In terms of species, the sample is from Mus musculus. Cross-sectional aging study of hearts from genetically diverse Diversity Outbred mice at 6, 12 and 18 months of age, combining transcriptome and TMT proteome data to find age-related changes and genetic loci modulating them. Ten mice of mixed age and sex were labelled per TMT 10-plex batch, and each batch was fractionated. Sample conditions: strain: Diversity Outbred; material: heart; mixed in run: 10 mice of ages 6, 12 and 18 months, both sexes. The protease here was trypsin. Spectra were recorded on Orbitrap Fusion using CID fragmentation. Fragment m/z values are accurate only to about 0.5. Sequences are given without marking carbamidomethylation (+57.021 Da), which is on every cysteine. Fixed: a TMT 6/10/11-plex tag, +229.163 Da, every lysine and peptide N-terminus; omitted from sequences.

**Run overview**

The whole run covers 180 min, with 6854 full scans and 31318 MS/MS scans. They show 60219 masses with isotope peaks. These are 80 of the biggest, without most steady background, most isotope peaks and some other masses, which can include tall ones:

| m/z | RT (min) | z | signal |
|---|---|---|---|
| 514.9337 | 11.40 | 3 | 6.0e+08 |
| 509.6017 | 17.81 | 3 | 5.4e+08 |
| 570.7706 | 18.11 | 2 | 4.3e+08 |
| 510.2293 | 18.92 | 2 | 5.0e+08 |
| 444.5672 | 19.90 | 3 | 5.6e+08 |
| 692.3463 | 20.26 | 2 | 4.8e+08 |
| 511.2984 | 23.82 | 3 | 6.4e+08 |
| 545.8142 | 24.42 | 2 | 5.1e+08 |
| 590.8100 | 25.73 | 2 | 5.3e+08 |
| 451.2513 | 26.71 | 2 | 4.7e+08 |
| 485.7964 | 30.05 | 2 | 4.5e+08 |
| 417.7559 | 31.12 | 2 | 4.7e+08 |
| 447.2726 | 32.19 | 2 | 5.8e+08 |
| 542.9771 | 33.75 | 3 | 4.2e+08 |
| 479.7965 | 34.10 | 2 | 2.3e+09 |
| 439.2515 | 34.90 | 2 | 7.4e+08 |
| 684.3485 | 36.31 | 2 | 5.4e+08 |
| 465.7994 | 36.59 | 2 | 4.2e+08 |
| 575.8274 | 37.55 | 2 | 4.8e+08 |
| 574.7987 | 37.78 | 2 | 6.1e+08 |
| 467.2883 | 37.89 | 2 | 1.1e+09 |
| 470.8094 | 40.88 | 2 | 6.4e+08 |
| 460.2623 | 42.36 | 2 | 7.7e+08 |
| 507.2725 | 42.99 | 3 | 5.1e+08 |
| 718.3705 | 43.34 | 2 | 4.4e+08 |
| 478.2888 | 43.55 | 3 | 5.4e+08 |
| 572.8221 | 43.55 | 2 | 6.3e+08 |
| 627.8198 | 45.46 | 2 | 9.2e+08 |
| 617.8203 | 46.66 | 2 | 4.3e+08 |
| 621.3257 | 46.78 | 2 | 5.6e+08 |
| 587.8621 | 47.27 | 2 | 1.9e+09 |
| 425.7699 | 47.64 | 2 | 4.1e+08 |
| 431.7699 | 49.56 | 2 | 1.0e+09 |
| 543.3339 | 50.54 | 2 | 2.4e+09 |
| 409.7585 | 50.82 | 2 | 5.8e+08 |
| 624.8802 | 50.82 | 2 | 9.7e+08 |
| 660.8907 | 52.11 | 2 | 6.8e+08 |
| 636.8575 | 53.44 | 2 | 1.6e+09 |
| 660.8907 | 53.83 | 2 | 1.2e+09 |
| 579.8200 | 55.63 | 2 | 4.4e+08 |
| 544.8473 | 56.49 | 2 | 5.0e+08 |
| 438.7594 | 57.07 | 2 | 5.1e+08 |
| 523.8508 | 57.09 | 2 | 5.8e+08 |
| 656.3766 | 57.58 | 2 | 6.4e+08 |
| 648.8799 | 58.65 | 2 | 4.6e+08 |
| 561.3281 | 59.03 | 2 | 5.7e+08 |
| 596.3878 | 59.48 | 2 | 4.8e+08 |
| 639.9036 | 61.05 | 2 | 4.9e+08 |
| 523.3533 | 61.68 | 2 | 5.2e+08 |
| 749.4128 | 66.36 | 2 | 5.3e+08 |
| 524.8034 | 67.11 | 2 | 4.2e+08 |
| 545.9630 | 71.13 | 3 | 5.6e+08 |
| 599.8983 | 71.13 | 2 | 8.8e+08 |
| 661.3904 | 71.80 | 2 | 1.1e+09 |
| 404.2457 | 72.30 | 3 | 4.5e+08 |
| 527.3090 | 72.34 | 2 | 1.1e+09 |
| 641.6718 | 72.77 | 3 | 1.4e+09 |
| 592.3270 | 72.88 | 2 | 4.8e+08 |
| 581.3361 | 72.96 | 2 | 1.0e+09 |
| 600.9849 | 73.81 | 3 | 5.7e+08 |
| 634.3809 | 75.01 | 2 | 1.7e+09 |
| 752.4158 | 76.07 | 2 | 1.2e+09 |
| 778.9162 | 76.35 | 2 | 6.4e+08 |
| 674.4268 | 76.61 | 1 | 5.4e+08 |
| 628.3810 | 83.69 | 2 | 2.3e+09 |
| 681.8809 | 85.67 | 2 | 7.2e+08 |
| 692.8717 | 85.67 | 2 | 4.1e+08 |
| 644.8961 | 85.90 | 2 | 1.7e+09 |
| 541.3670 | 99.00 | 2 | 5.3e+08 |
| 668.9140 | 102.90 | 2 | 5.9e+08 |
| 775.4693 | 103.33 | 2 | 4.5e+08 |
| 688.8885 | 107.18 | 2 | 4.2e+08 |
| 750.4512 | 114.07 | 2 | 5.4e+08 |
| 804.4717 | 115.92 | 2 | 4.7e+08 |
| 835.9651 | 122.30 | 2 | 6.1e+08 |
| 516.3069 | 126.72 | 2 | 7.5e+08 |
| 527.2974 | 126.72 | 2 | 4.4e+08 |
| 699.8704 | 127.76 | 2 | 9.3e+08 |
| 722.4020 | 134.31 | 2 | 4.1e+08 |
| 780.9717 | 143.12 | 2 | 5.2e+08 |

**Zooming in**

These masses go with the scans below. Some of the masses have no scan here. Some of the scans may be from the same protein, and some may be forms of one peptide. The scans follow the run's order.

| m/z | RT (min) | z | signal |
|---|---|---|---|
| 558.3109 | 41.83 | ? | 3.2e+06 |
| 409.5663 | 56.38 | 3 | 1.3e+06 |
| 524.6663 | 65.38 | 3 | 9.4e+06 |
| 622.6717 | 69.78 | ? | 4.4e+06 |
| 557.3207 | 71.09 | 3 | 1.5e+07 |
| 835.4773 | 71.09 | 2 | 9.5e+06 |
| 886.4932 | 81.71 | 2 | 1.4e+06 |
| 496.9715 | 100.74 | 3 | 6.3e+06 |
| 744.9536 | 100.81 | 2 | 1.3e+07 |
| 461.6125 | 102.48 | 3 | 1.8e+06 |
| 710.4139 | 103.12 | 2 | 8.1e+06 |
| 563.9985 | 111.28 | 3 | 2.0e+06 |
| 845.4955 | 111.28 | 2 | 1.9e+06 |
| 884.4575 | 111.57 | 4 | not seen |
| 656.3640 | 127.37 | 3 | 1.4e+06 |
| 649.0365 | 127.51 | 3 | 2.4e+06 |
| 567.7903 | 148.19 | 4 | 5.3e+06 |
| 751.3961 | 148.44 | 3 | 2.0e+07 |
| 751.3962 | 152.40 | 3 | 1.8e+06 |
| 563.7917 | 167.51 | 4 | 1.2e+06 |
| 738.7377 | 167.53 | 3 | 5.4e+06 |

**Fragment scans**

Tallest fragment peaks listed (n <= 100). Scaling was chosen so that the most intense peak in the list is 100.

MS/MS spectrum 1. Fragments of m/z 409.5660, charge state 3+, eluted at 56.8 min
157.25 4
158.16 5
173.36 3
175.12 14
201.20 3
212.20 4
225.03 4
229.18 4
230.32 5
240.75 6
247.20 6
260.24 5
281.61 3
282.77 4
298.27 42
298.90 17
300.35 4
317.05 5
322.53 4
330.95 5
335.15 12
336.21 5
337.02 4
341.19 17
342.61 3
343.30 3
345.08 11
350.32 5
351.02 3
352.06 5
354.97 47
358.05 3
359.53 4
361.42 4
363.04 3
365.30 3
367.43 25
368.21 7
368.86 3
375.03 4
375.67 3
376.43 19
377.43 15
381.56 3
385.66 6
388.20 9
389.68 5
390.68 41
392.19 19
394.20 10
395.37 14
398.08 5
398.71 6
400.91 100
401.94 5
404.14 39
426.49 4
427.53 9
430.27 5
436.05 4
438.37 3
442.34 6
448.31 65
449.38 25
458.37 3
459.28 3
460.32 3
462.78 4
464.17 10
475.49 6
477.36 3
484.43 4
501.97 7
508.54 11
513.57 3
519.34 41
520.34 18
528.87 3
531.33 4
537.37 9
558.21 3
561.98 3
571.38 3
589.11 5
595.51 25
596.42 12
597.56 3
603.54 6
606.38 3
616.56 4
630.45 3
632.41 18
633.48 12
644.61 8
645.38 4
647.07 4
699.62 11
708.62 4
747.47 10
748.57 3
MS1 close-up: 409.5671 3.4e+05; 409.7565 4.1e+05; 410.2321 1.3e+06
Top hit: HLDLALCR
Estimated probability: 0.99
Also possible: n/a
Ions assigned: y1 +R 175.12, y2 +C 335.15, y3 +L 448.31, y4 +A 519.34, y5 +L 632.41, y6 +D 747.47, b1 +H 367.43, b3 +LD 595.51, b3 2+ 298.27, b4 2+ +L 354.97, b5 2+ +A 390.68, y3 iso1 449.38, y4 iso1 520.34, b3 iso1 596.42, y6 iso1 748.57

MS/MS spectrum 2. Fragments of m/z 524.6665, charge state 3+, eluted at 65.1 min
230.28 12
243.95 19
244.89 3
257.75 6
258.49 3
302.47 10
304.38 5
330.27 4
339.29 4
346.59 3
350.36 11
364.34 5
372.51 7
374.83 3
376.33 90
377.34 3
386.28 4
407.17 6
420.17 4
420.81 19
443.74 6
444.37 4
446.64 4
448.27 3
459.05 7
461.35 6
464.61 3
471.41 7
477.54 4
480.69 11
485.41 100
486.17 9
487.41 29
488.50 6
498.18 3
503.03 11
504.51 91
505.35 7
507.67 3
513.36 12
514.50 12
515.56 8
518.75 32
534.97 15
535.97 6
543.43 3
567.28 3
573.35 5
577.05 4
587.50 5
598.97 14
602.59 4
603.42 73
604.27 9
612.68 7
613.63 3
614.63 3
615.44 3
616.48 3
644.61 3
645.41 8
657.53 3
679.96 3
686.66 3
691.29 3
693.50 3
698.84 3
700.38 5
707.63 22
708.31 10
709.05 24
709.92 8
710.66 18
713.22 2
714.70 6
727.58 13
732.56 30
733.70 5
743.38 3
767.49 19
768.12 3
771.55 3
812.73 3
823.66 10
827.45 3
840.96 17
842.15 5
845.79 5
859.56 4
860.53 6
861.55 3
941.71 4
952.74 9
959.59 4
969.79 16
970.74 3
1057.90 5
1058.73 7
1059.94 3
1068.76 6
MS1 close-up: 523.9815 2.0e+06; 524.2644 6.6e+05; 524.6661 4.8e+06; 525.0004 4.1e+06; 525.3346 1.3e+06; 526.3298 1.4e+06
Top hit: REVLLEVQK
Estimated probability: 0.99
Also possible: n/a
Ions assigned: y1 +K 376.33, y2 +Q 504.51, y3 +V 603.42, y3 2+ 302.47, y4 +E 732.56, y7 +VLL 1057.90, b1 +R 386.28, b4 +EVL 727.58, b5 2+ +L 420.81, b6 +E 969.79, b6 2+ 485.41, b7 +V 1068.76, b7 2+ 534.97, b8 2+ +Q 598.97, a2 or y2-NH3 487.41, prec-H2O 3+ 518.75, y1 iso1 377.34, y2 iso1 505.35, y3 iso1 604.27, y4 iso1 733.70, b6 iso1 970.74

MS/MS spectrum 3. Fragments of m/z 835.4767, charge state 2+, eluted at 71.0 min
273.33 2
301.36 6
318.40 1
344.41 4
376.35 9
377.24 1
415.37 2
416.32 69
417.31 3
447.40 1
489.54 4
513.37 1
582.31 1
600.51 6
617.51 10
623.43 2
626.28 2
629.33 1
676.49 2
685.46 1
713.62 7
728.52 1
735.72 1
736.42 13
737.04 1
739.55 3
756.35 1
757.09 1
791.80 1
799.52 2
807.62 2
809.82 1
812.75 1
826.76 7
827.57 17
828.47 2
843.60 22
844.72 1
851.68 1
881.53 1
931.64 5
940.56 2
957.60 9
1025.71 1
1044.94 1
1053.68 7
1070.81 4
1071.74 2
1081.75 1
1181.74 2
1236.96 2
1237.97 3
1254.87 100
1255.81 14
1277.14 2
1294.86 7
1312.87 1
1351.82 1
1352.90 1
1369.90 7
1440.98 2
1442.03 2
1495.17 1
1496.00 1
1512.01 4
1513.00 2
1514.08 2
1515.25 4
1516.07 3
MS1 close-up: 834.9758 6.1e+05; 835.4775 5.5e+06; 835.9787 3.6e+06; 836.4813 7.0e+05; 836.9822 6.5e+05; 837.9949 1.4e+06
Top hit: ADPSLNPEQLK
Estimated probability: 0.99
Also possible: n/a
Ions assigned: y1 +K 376.35, y2 +L 489.54, y3 +Q 617.51, y5 +PE 843.60, y6 +N 957.60, y7 +L 1070.81, y9 +PS 1254.87, y10 +D 1369.90, b1 +A 301.36, b2 +D 416.32, b5 +PSL 713.62, b6 +N 827.57, b8 +PE 1053.68, b9 +Q 1181.74, b10 +L 1294.86, y9-H2O 1236.96, y9-NH3 1237.97, y1 iso1 377.24, b2 iso1 417.31, b6 iso1 828.47, y5 iso1 844.72, y7 iso1 1071.74, y9 iso1 1255.81

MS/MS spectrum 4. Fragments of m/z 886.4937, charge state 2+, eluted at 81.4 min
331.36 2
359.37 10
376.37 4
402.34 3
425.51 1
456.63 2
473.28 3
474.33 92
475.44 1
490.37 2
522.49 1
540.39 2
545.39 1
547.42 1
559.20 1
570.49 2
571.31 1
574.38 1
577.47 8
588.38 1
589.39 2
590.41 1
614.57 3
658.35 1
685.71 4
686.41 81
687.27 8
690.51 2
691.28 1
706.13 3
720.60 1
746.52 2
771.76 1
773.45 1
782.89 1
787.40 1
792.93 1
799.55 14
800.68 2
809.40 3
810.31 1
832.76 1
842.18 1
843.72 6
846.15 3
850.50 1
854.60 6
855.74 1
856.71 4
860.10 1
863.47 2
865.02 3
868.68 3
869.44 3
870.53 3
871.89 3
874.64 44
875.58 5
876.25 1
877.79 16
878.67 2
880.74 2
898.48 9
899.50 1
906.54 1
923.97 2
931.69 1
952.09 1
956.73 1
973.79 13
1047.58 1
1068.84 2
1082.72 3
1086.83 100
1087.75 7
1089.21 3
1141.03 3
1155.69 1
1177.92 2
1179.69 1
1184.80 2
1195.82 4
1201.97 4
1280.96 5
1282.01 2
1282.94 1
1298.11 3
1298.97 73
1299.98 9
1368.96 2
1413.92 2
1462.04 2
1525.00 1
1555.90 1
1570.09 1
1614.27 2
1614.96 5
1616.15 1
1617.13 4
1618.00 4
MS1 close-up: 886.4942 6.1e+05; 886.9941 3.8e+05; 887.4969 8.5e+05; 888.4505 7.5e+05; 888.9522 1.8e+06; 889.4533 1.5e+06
Top hit: EDPN[+0.9840]LVPSISNK
Estimated probability: 0.98
Also possible: n/a
Ions assigned: y1 +K 376.37, y3 +SN 577.47, y6 +PSI 874.64, y7 +V 973.79, y8 +L 1086.83, y10 +PN[+0.9840] 1298.97, b1 +E 359.37, b2 +D 474.33, b4 +PN[+0.9840] 686.41, b5 +L 799.55, b6 +V 898.48, b8 +PS 1082.72, b9 +I 1195.82, y6-H2O 856.71, y10-H2O 1280.96, a6 870.53, prec-H2O 2+ 877.79, b2 iso1 475.44, b4 iso1 687.27, b5 iso1 800.68, y6 iso1 875.58, b6 iso1 899.50, y8 iso1 1087.75, y10-H2O iso1 1282.01, y10 iso1 1299.98

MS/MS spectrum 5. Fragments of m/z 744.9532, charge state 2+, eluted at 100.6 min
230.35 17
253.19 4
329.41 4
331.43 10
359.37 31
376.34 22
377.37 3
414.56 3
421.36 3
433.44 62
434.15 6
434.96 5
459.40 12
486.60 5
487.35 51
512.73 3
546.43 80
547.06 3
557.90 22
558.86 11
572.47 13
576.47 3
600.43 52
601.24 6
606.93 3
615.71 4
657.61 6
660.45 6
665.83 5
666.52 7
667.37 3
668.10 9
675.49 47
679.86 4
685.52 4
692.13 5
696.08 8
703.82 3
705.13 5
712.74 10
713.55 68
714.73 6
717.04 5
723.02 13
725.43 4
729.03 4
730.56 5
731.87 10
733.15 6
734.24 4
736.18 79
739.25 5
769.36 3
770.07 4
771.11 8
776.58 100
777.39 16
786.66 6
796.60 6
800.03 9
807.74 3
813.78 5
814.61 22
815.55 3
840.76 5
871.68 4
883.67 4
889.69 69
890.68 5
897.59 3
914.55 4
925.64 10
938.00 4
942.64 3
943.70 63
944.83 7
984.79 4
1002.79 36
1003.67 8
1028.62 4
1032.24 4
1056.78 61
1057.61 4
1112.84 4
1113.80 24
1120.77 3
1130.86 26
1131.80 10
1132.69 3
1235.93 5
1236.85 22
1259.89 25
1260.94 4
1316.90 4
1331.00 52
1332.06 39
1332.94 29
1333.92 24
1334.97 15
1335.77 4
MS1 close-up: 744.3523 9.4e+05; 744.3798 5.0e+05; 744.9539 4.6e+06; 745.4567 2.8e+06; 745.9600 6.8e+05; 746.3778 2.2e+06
Top hit: EQLLTELGK
Estimated probability: 0.99
Also possible: n/a
Ions assigned: y1 +K 376.34, y2 +G 433.44, y3 +L 546.43, y4 +E 675.49, y5 +T 776.58, y6 +L 889.69, y7 +L 1002.79, y8 +Q 1130.86, b1 +E 359.37, b2 +Q 487.35, b3 +L 600.43, b4 +L 713.55, b5 +T 814.61, b6 +E 943.70, b7 +L 1056.78, b8 +G 1113.80, y4-H2O 657.61, y6-H2O 871.68, y7-H2O 984.79, y8-H2O 1112.84, b5-H2O 796.60, b6-H2O 925.64, a1 331.43, a2 459.40, a3 572.47, a4 685.52, a5 786.66, prec-H2O 2+ 736.18, y1 iso1 377.37, b3 iso1 601.24, b4 iso1 714.73, y5 iso1 777.39, b5 iso1 815.55, y6 iso1 890.68, b6 iso1 944.83, y7 iso1 1003.67, b7 iso1 1057.61, y8 iso1 1131.80

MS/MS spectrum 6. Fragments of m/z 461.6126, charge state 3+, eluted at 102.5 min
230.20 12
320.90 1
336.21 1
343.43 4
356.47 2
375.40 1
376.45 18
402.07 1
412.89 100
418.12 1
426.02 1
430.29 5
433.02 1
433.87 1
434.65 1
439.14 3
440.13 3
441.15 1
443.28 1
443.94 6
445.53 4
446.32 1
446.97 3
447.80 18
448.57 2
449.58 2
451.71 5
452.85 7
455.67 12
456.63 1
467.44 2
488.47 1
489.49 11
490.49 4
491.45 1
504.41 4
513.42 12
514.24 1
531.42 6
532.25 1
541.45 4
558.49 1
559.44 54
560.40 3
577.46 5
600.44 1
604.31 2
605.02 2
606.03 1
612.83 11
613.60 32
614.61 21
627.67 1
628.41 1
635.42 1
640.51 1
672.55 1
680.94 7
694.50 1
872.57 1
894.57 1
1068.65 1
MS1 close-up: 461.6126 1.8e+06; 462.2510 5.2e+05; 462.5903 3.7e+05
Top hit: LSEIAELK plus a sodium ion in place of a proton (+21.982 Da), site not determined
Estimated probability: 0.90
Also possible: n/a
Ions assigned: y1 +K 376.45, y2 +L 489.49, y4 2+ +AE[+21.9819] 356.47, y5 2+ +I 412.89, b1 +L 343.43, b2 +S 430.29, b3 +E 559.44, b6 2+ +IAE[+21.9819] 447.80, b7 2+ +L 504.41, b3-H2O 541.45, a3 531.42, prec-H2O 3+ 455.67, y2 iso1 490.49, b3 iso1 560.40

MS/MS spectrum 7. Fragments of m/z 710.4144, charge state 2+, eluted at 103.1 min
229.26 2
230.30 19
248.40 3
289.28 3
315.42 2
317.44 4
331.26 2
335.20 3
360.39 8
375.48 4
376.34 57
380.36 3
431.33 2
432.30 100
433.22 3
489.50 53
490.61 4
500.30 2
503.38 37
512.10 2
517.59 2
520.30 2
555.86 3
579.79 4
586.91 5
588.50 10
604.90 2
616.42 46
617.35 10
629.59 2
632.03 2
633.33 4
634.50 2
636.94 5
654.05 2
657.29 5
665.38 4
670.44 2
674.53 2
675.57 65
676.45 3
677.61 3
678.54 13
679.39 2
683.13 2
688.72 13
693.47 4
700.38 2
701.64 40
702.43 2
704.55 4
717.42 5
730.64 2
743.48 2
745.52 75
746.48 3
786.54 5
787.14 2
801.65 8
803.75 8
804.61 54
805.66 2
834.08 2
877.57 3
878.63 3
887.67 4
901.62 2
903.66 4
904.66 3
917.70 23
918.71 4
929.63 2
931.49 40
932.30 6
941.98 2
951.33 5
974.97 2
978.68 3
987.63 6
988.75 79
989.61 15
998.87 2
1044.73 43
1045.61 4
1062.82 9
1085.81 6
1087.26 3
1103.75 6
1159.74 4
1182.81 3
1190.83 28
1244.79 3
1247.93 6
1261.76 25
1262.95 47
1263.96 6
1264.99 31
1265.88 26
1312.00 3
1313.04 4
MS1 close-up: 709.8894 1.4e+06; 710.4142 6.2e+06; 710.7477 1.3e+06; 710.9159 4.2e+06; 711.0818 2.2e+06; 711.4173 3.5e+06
Top hit: SDAIEWLK
Estimated probability: 0.99
Also possible: n/a
Ions assigned: y1 +K 376.34, y2 +L 489.50, y3 +W 675.57, y4 +E 804.61, y5 +I 917.70, y6 +A 988.75, y7 +D 1103.75, b1 +S 317.44, b2 +D 432.30, b3 +A 503.38, b4 +I 616.42, b5 +E 745.52, b6 +W 931.49, b7 +L 1044.73, y4-H2O 786.54, y7-H2O 1085.81, a1 289.28, a4 588.50, prec-H2O 2+ 701.64, b2 iso1 433.22, y2 iso1 490.61, b4 iso1 617.35, y3 iso1 676.45, b5 iso1 746.48, y4 iso1 805.66, y5 iso1 918.71, b6 iso1 932.30, y6 iso1 989.61, b7 iso1 1045.61

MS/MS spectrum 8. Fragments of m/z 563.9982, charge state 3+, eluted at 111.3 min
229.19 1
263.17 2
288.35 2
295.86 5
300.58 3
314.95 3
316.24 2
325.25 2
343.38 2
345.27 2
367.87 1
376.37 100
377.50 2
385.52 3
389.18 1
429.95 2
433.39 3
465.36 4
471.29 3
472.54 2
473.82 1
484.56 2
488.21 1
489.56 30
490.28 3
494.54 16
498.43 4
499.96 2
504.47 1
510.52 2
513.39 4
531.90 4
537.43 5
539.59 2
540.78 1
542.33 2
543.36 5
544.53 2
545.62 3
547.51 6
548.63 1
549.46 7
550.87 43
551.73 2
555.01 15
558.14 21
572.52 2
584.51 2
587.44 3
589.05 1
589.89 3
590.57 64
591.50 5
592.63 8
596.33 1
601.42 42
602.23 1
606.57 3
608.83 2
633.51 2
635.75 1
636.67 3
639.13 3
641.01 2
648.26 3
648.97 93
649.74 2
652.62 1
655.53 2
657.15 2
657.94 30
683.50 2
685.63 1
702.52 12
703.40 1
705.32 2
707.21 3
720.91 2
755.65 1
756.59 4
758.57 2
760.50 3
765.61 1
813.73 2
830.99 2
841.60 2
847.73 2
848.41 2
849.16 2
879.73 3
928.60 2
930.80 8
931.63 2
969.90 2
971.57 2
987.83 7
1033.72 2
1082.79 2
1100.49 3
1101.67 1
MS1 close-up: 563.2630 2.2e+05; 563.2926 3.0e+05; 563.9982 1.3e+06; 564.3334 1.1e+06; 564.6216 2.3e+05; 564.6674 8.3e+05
Top hit: ITEEPMGITLK
Estimated probability: 0.99
Also possible: n/a
Ions assigned: y1 +K 376.37, y2 +L 489.56, y3 +T 590.57, b4 702.52, b6 +PM 930.80, b7 +G 987.83, b7 2+ 494.54, b8 2+ +I 550.87, b9 2+ +T 601.42, b10 2+ +L 657.94, y3-H2O 572.52, b10-H2O 2+ 648.97, prec-H2O 3+ 558.14, y1 iso1 377.50, y3 iso1 591.50, b4 iso1 703.40, b6 iso1 931.63

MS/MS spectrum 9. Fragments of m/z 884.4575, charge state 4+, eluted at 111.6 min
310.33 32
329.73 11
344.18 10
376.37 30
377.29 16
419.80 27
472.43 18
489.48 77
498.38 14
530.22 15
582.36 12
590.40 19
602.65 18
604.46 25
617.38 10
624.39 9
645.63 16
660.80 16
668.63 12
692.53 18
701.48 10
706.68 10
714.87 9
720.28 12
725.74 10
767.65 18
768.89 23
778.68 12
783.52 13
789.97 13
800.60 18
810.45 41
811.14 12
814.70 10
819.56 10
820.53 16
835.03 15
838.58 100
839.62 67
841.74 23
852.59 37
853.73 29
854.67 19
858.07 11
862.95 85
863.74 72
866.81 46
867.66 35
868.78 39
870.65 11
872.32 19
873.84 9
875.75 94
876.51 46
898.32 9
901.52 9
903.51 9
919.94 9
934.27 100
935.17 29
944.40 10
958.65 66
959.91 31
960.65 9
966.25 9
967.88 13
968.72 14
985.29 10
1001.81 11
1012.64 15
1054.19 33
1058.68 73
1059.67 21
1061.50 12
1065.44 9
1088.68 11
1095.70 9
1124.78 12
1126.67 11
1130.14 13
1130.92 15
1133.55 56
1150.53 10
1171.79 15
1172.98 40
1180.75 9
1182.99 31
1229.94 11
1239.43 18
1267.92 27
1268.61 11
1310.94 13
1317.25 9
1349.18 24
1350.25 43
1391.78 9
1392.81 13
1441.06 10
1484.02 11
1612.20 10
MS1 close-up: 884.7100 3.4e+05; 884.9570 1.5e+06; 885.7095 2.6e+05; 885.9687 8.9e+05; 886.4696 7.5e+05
Top hit: LGTAEIEDAM[+15.9949]ADHPAVPETAVIGYPHDIK
Estimated probability: 0.99
Also possible: n/a
Ions assigned: y1 +K 376.37, y2 +I 489.48, y3 +D 604.46, y5 +PH 838.58, y5 2+ 419.80, y8 +IGY 1171.79, y13 2+ 835.03, y16 2+ +PAV 968.72, y19 2+ +ADH 1130.14, b5 701.48, b6 +I 814.70, b13 2+ 800.60, b16 2+ +PAV 934.27, b21 2+ 1182.99, b23 2+ +IG 1267.92, b24 2+ +Y 1349.18, b28 3+ 1054.19, y5-H2O 820.53, b19-H2O 2+ 1088.68, y2-NH3 or b7 2+ 472.43, b15-H2O 2+ or y14-H2O 2+ 875.75, y7 or b8 1058.68, y21 2+ or b22 2+ 1239.43, y5 iso1 839.62

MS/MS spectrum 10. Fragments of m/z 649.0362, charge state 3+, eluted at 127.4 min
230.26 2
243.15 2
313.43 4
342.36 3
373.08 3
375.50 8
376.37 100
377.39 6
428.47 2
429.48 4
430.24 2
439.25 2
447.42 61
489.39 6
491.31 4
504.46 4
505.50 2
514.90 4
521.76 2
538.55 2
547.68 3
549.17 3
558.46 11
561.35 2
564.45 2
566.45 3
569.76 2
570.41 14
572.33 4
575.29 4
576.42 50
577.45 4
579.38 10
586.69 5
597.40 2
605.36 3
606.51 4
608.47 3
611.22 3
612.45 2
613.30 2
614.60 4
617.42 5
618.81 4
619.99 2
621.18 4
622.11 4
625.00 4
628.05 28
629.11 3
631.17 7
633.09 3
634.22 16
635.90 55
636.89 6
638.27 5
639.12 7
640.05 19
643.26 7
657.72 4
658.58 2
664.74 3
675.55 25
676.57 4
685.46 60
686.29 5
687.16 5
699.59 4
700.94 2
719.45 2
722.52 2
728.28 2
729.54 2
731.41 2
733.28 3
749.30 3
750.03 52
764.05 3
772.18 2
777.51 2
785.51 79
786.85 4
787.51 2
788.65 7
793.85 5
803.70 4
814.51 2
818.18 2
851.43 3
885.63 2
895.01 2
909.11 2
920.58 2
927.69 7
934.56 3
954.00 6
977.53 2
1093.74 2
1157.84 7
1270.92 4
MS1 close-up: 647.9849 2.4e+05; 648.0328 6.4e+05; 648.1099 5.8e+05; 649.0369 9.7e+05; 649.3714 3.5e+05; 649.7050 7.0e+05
Top hit: NDNQILTEIVEAK
Estimated probability: 0.99
Also possible: n/a
Ions assigned: y1 +K 376.37, y2 +A 447.42, y3 +E 576.42, y4 +V 675.55, y5 +I 788.65, y8 2+ +LTE 566.45, b5 814.51, b6 +L 927.69, b8 2+ +TE 579.38, b9 2+ +I 635.90, b10 2+ +V 685.46, b11 2+ +E 750.03, b12 2+ +A 785.51, y3-H2O 558.46, b8-H2O 2+ 570.41, y1 iso1 377.39, y3 iso1 577.45

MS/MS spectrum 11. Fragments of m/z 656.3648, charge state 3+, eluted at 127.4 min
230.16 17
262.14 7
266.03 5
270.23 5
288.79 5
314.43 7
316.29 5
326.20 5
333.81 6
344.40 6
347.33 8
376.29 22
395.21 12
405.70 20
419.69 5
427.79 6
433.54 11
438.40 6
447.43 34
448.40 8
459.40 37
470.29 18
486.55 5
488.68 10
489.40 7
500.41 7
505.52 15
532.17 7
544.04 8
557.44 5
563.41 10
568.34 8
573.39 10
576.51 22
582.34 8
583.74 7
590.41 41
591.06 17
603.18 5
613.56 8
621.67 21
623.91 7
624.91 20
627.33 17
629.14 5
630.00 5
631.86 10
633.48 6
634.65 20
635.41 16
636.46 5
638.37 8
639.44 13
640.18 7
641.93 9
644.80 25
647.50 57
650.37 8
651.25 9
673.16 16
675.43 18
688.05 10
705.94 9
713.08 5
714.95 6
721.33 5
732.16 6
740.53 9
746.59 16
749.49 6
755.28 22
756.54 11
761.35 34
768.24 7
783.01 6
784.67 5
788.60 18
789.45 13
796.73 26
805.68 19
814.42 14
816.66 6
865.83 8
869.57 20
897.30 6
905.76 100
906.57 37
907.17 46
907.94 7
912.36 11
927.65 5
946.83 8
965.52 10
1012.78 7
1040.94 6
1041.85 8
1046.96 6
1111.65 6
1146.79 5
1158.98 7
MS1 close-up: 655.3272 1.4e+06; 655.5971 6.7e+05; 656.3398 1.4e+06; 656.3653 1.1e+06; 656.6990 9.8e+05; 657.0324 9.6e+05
Against scan 10, the neutral mass is about 21.99 Da heavier. The peaks in common include scan 10's b5, b6, y1, y2, y3, y4 and y5. Shifted by that mass, divided by the ion's charge: that scan's b8 2+ to 590.41, b11 2+ to 761.35, b12 2+ to 796.73.
Top hit: NDNQILTEIVEAK, carrying a sodium ion in place of a proton (+21.982 Da) at an undetermined site
Estimated probability: 0.90
Also possible: n/a
Ions assigned: y1 +K 376.29, y2 +A 447.43, y3 +E 576.51, y4 +V 675.43, y5 +I 788.60, y6 2+ +E[+21.9819] 470.29, y11 2+ 755.28, b1 +N 344.40, b2 +D 459.40, b3 +N 573.39, b5 +QI 814.42, b6 +L 927.65, b8 2+ +TE[+21.9819] 590.41, b11 2+ +IVE 761.35, b12 2+ +A 796.73, a1 316.29, y2 iso1 448.40

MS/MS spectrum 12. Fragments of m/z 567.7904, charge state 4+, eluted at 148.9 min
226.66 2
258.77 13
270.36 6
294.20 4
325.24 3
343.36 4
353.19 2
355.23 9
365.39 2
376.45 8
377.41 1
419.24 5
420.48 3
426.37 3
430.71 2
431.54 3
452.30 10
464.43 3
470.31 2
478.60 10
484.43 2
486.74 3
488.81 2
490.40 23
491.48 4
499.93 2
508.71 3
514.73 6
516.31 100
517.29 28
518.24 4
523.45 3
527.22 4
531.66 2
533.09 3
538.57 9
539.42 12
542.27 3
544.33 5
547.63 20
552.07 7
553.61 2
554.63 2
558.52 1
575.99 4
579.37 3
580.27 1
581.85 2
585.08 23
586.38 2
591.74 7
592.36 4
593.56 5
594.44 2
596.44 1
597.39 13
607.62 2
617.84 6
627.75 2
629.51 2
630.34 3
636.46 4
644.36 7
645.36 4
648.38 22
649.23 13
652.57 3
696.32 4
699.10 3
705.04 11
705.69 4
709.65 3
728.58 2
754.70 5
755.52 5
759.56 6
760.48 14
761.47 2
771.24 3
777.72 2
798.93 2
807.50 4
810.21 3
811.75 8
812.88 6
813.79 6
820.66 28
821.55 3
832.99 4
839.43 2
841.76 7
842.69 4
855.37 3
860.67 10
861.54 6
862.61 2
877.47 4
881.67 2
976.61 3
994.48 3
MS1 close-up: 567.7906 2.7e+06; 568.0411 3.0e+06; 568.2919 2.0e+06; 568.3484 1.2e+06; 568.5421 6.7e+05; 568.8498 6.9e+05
Top hit: IFPGDTILETGEVIPPM[+15.9949]R and a calcium ion in place of two protons (+37.947 Da), position not fixed by the fragments
Estimated probability: 0.85
Also possible: IFPGDTILETGEVIPP[+15.9949]MR, carrying a calcium ion in place of two protons (+37.947 Da) at an undetermined site [0.05]
Too few site-determining ions to place the modification firmly.
Ions assigned (first sequence): y3 +PM[+15.9949]R 419.24, y4 +P 516.31, y4 2+ 258.77, y5 +I 629.51, y6 +V 728.58, y11 2+ 648.38, y12 2+ +I 705.04, b1 +I 343.36, b2 +F 490.40, b4 +PG 644.36, b5 +D 759.56, b6 +T 860.67, b13 2+ 820.66, b13-H2O 2+ 811.75, b2 iso1 491.48, y4 iso1 517.29, b6 iso1 861.54

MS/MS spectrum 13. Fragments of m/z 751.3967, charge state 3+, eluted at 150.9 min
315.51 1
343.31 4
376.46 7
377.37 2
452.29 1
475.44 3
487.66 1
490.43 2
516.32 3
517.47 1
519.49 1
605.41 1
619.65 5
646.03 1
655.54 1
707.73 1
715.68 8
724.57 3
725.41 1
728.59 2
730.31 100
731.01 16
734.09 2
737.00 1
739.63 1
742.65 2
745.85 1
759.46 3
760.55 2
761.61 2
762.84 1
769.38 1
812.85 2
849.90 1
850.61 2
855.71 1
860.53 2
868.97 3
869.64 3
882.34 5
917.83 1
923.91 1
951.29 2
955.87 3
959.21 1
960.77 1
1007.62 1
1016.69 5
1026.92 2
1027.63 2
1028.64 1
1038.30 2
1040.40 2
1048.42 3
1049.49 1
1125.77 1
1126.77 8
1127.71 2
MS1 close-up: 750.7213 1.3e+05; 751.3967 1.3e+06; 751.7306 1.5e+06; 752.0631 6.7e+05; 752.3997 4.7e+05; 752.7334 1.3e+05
Top hit: IFPGDTILETGEVIPPM[+15.9949]R plus a sodium ion in place of a proton (+21.982 Da), site not determined
Estimated probability: 0.35
Also possible: other [0.65]
Ions assigned: y4 516.32, b1 +I 343.31, b2 +F 490.43, b5 +PGD 759.46, b14 2+ 868.97, y4 iso1 517.47, b5 iso1 760.55

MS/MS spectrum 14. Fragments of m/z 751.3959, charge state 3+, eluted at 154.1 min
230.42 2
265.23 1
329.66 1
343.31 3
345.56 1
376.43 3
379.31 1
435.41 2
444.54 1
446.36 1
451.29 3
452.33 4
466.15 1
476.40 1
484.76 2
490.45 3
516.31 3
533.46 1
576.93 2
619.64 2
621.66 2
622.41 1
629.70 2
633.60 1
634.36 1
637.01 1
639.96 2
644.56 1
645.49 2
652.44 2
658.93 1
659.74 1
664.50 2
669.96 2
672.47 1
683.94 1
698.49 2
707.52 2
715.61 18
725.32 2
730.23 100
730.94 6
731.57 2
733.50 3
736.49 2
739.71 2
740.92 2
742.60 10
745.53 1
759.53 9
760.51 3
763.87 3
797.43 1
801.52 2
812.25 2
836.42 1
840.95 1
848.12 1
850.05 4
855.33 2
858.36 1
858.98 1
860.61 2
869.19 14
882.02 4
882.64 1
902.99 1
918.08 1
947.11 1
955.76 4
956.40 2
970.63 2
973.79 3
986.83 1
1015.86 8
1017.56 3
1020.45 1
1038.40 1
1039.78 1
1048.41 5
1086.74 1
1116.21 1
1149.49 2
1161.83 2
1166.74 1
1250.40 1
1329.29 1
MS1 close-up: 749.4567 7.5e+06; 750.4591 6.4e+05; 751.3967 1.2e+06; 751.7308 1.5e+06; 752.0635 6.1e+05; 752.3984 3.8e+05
Top hit: IFPGDTILETGEVIPPM[+15.9949]R + a sodium ion in place of a proton (+21.982 Da) (site open)
Estimated probability: 0.35
Also possible: other [0.65]
Ions assigned: y4 516.31, y16 2+ 882.02, b1 +I 343.31, b2 +F 490.45, b5 +PGD 759.53, b6 +T 860.61, b7 +I 973.79, b14 2+ 869.19, a5 731.57, b5 iso1 760.51

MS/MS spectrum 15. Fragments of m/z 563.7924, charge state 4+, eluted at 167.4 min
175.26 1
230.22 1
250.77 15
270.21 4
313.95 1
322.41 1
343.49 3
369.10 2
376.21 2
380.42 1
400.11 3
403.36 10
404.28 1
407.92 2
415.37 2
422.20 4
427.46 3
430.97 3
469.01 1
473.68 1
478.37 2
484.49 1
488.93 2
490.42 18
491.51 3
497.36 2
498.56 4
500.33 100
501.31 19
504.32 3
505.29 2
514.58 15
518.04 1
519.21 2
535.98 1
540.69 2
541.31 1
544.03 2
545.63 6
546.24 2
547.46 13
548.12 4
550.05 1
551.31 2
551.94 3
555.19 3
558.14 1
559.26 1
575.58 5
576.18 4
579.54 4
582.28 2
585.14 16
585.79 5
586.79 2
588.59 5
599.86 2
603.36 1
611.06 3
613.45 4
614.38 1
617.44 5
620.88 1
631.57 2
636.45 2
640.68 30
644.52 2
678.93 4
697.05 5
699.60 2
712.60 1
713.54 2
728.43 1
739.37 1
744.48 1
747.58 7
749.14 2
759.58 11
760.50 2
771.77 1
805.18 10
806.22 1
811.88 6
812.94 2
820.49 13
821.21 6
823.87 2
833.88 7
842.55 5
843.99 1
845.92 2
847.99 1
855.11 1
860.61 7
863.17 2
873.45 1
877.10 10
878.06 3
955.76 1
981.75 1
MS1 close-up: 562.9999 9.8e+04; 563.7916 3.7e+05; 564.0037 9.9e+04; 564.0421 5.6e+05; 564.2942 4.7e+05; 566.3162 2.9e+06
Top hit: unknown

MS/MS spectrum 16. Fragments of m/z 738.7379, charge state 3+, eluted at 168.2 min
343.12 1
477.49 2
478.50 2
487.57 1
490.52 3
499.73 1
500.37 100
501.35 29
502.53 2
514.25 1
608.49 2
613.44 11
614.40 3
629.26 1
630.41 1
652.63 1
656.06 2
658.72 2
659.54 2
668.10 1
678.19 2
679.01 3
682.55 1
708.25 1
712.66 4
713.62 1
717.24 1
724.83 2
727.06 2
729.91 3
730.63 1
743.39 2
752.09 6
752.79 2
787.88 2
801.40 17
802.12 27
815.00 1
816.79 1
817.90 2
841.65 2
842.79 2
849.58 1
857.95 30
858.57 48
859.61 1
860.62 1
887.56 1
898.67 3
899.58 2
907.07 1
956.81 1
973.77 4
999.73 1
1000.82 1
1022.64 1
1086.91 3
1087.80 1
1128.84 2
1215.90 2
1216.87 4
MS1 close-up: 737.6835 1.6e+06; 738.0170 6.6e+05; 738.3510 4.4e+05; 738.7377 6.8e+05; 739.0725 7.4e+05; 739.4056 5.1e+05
Top hit: IFPGDTILETGEVIPPMR
Estimated probability: 0.99
Also possible: n/a
Ions assigned: y4 500.37, y5 +I 613.44, y6 +V 712.66, y8 +GE 898.67, y10 +ET 1128.84, b2 +IF 490.52, b7 973.77, b8 +L 1086.91, b12 2+ 752.09, b13 2+ +V 801.40, b14 2+ +I 857.95, y4 iso1 501.35, y5 iso1 614.40, y6 iso1 713.62, b8 iso1 1087.80

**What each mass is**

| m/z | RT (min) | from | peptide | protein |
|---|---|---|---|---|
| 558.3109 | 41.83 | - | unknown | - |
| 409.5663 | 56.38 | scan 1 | HLDLALCR | Tmpo |
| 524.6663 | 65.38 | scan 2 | REVLLEVQK | Pacsin2 |
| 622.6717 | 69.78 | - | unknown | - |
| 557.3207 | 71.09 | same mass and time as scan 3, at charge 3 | ADPSLNPEQLK | Pacsin2 |
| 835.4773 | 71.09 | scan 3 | ADPSLNPEQLK | Pacsin2 |
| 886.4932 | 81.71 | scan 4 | EDPN[+0.9840]LVPSISNK | Cox5b |
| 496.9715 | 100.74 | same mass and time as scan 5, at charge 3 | EQLLTELGK | Spta1 |
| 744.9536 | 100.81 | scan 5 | EQLLTELGK | Spta1 |
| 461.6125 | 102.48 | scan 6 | LSEIAELK and a sodium ion in place of a proton (+21.982 Da), position not fixed by the fragments | Spta1 |
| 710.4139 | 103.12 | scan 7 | SDAIEWLK | Nars1 |
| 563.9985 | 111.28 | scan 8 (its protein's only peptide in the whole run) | ITEEPMGITLK | Mpp1 (rests on one peptide) |
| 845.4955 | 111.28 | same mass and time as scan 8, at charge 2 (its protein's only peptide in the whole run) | ITEEPMGITLK | Mpp1 (rests on one peptide) |
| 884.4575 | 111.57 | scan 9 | LGTAEIEDAM[+15.9949]ADHPAVPETAVIGYPHDIK | Acss1 |
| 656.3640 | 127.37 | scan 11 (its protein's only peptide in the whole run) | NDNQILTEIVEAK + a sodium ion in place of a proton (+21.982 Da) (site open) | Oga (rests on one peptide) |
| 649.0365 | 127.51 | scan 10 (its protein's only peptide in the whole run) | NDNQILTEIVEAK | Oga (rests on one peptide) |
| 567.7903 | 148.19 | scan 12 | IFPGDTILETGEVIPPM[+15.9949]R with a calcium ion in place of two protons (+37.947 Da) (unlocalised) (site uncertain) | Ndufb6 |
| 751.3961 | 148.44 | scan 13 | IFPGDTILETGEVIPPM[+15.9949]R with a sodium ion in place of a proton (+21.982 Da) (unlocalised) (only a guess) | Ndufb6, if the peptide is right |
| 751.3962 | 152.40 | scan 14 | IFPGDTILETGEVIPPM[+15.9949]R + a sodium ion in place of a proton (+21.982 Da) (site open) (only a guess) | Ndufb6, if the peptide is right |
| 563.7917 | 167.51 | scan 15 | unknown | - |
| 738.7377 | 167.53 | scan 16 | IFPGDTILETGEVIPPMR | Ndufb6 |

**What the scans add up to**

- Scans 2 and 3: 2 peptides of Protein kinase C and casein kinase substrate in neurons protein 2 (Pacsin2, Q9WVE8). These scans cover residues 178-188 and 245-253 of its 486 residues.
- Scans 5 and 6: 2 peptides of Spectrin alpha chain, erythrocytic 1 (Spta1, P08032). These scans cover residues 1485-1493 and 1981-1988 of its 2415 residues.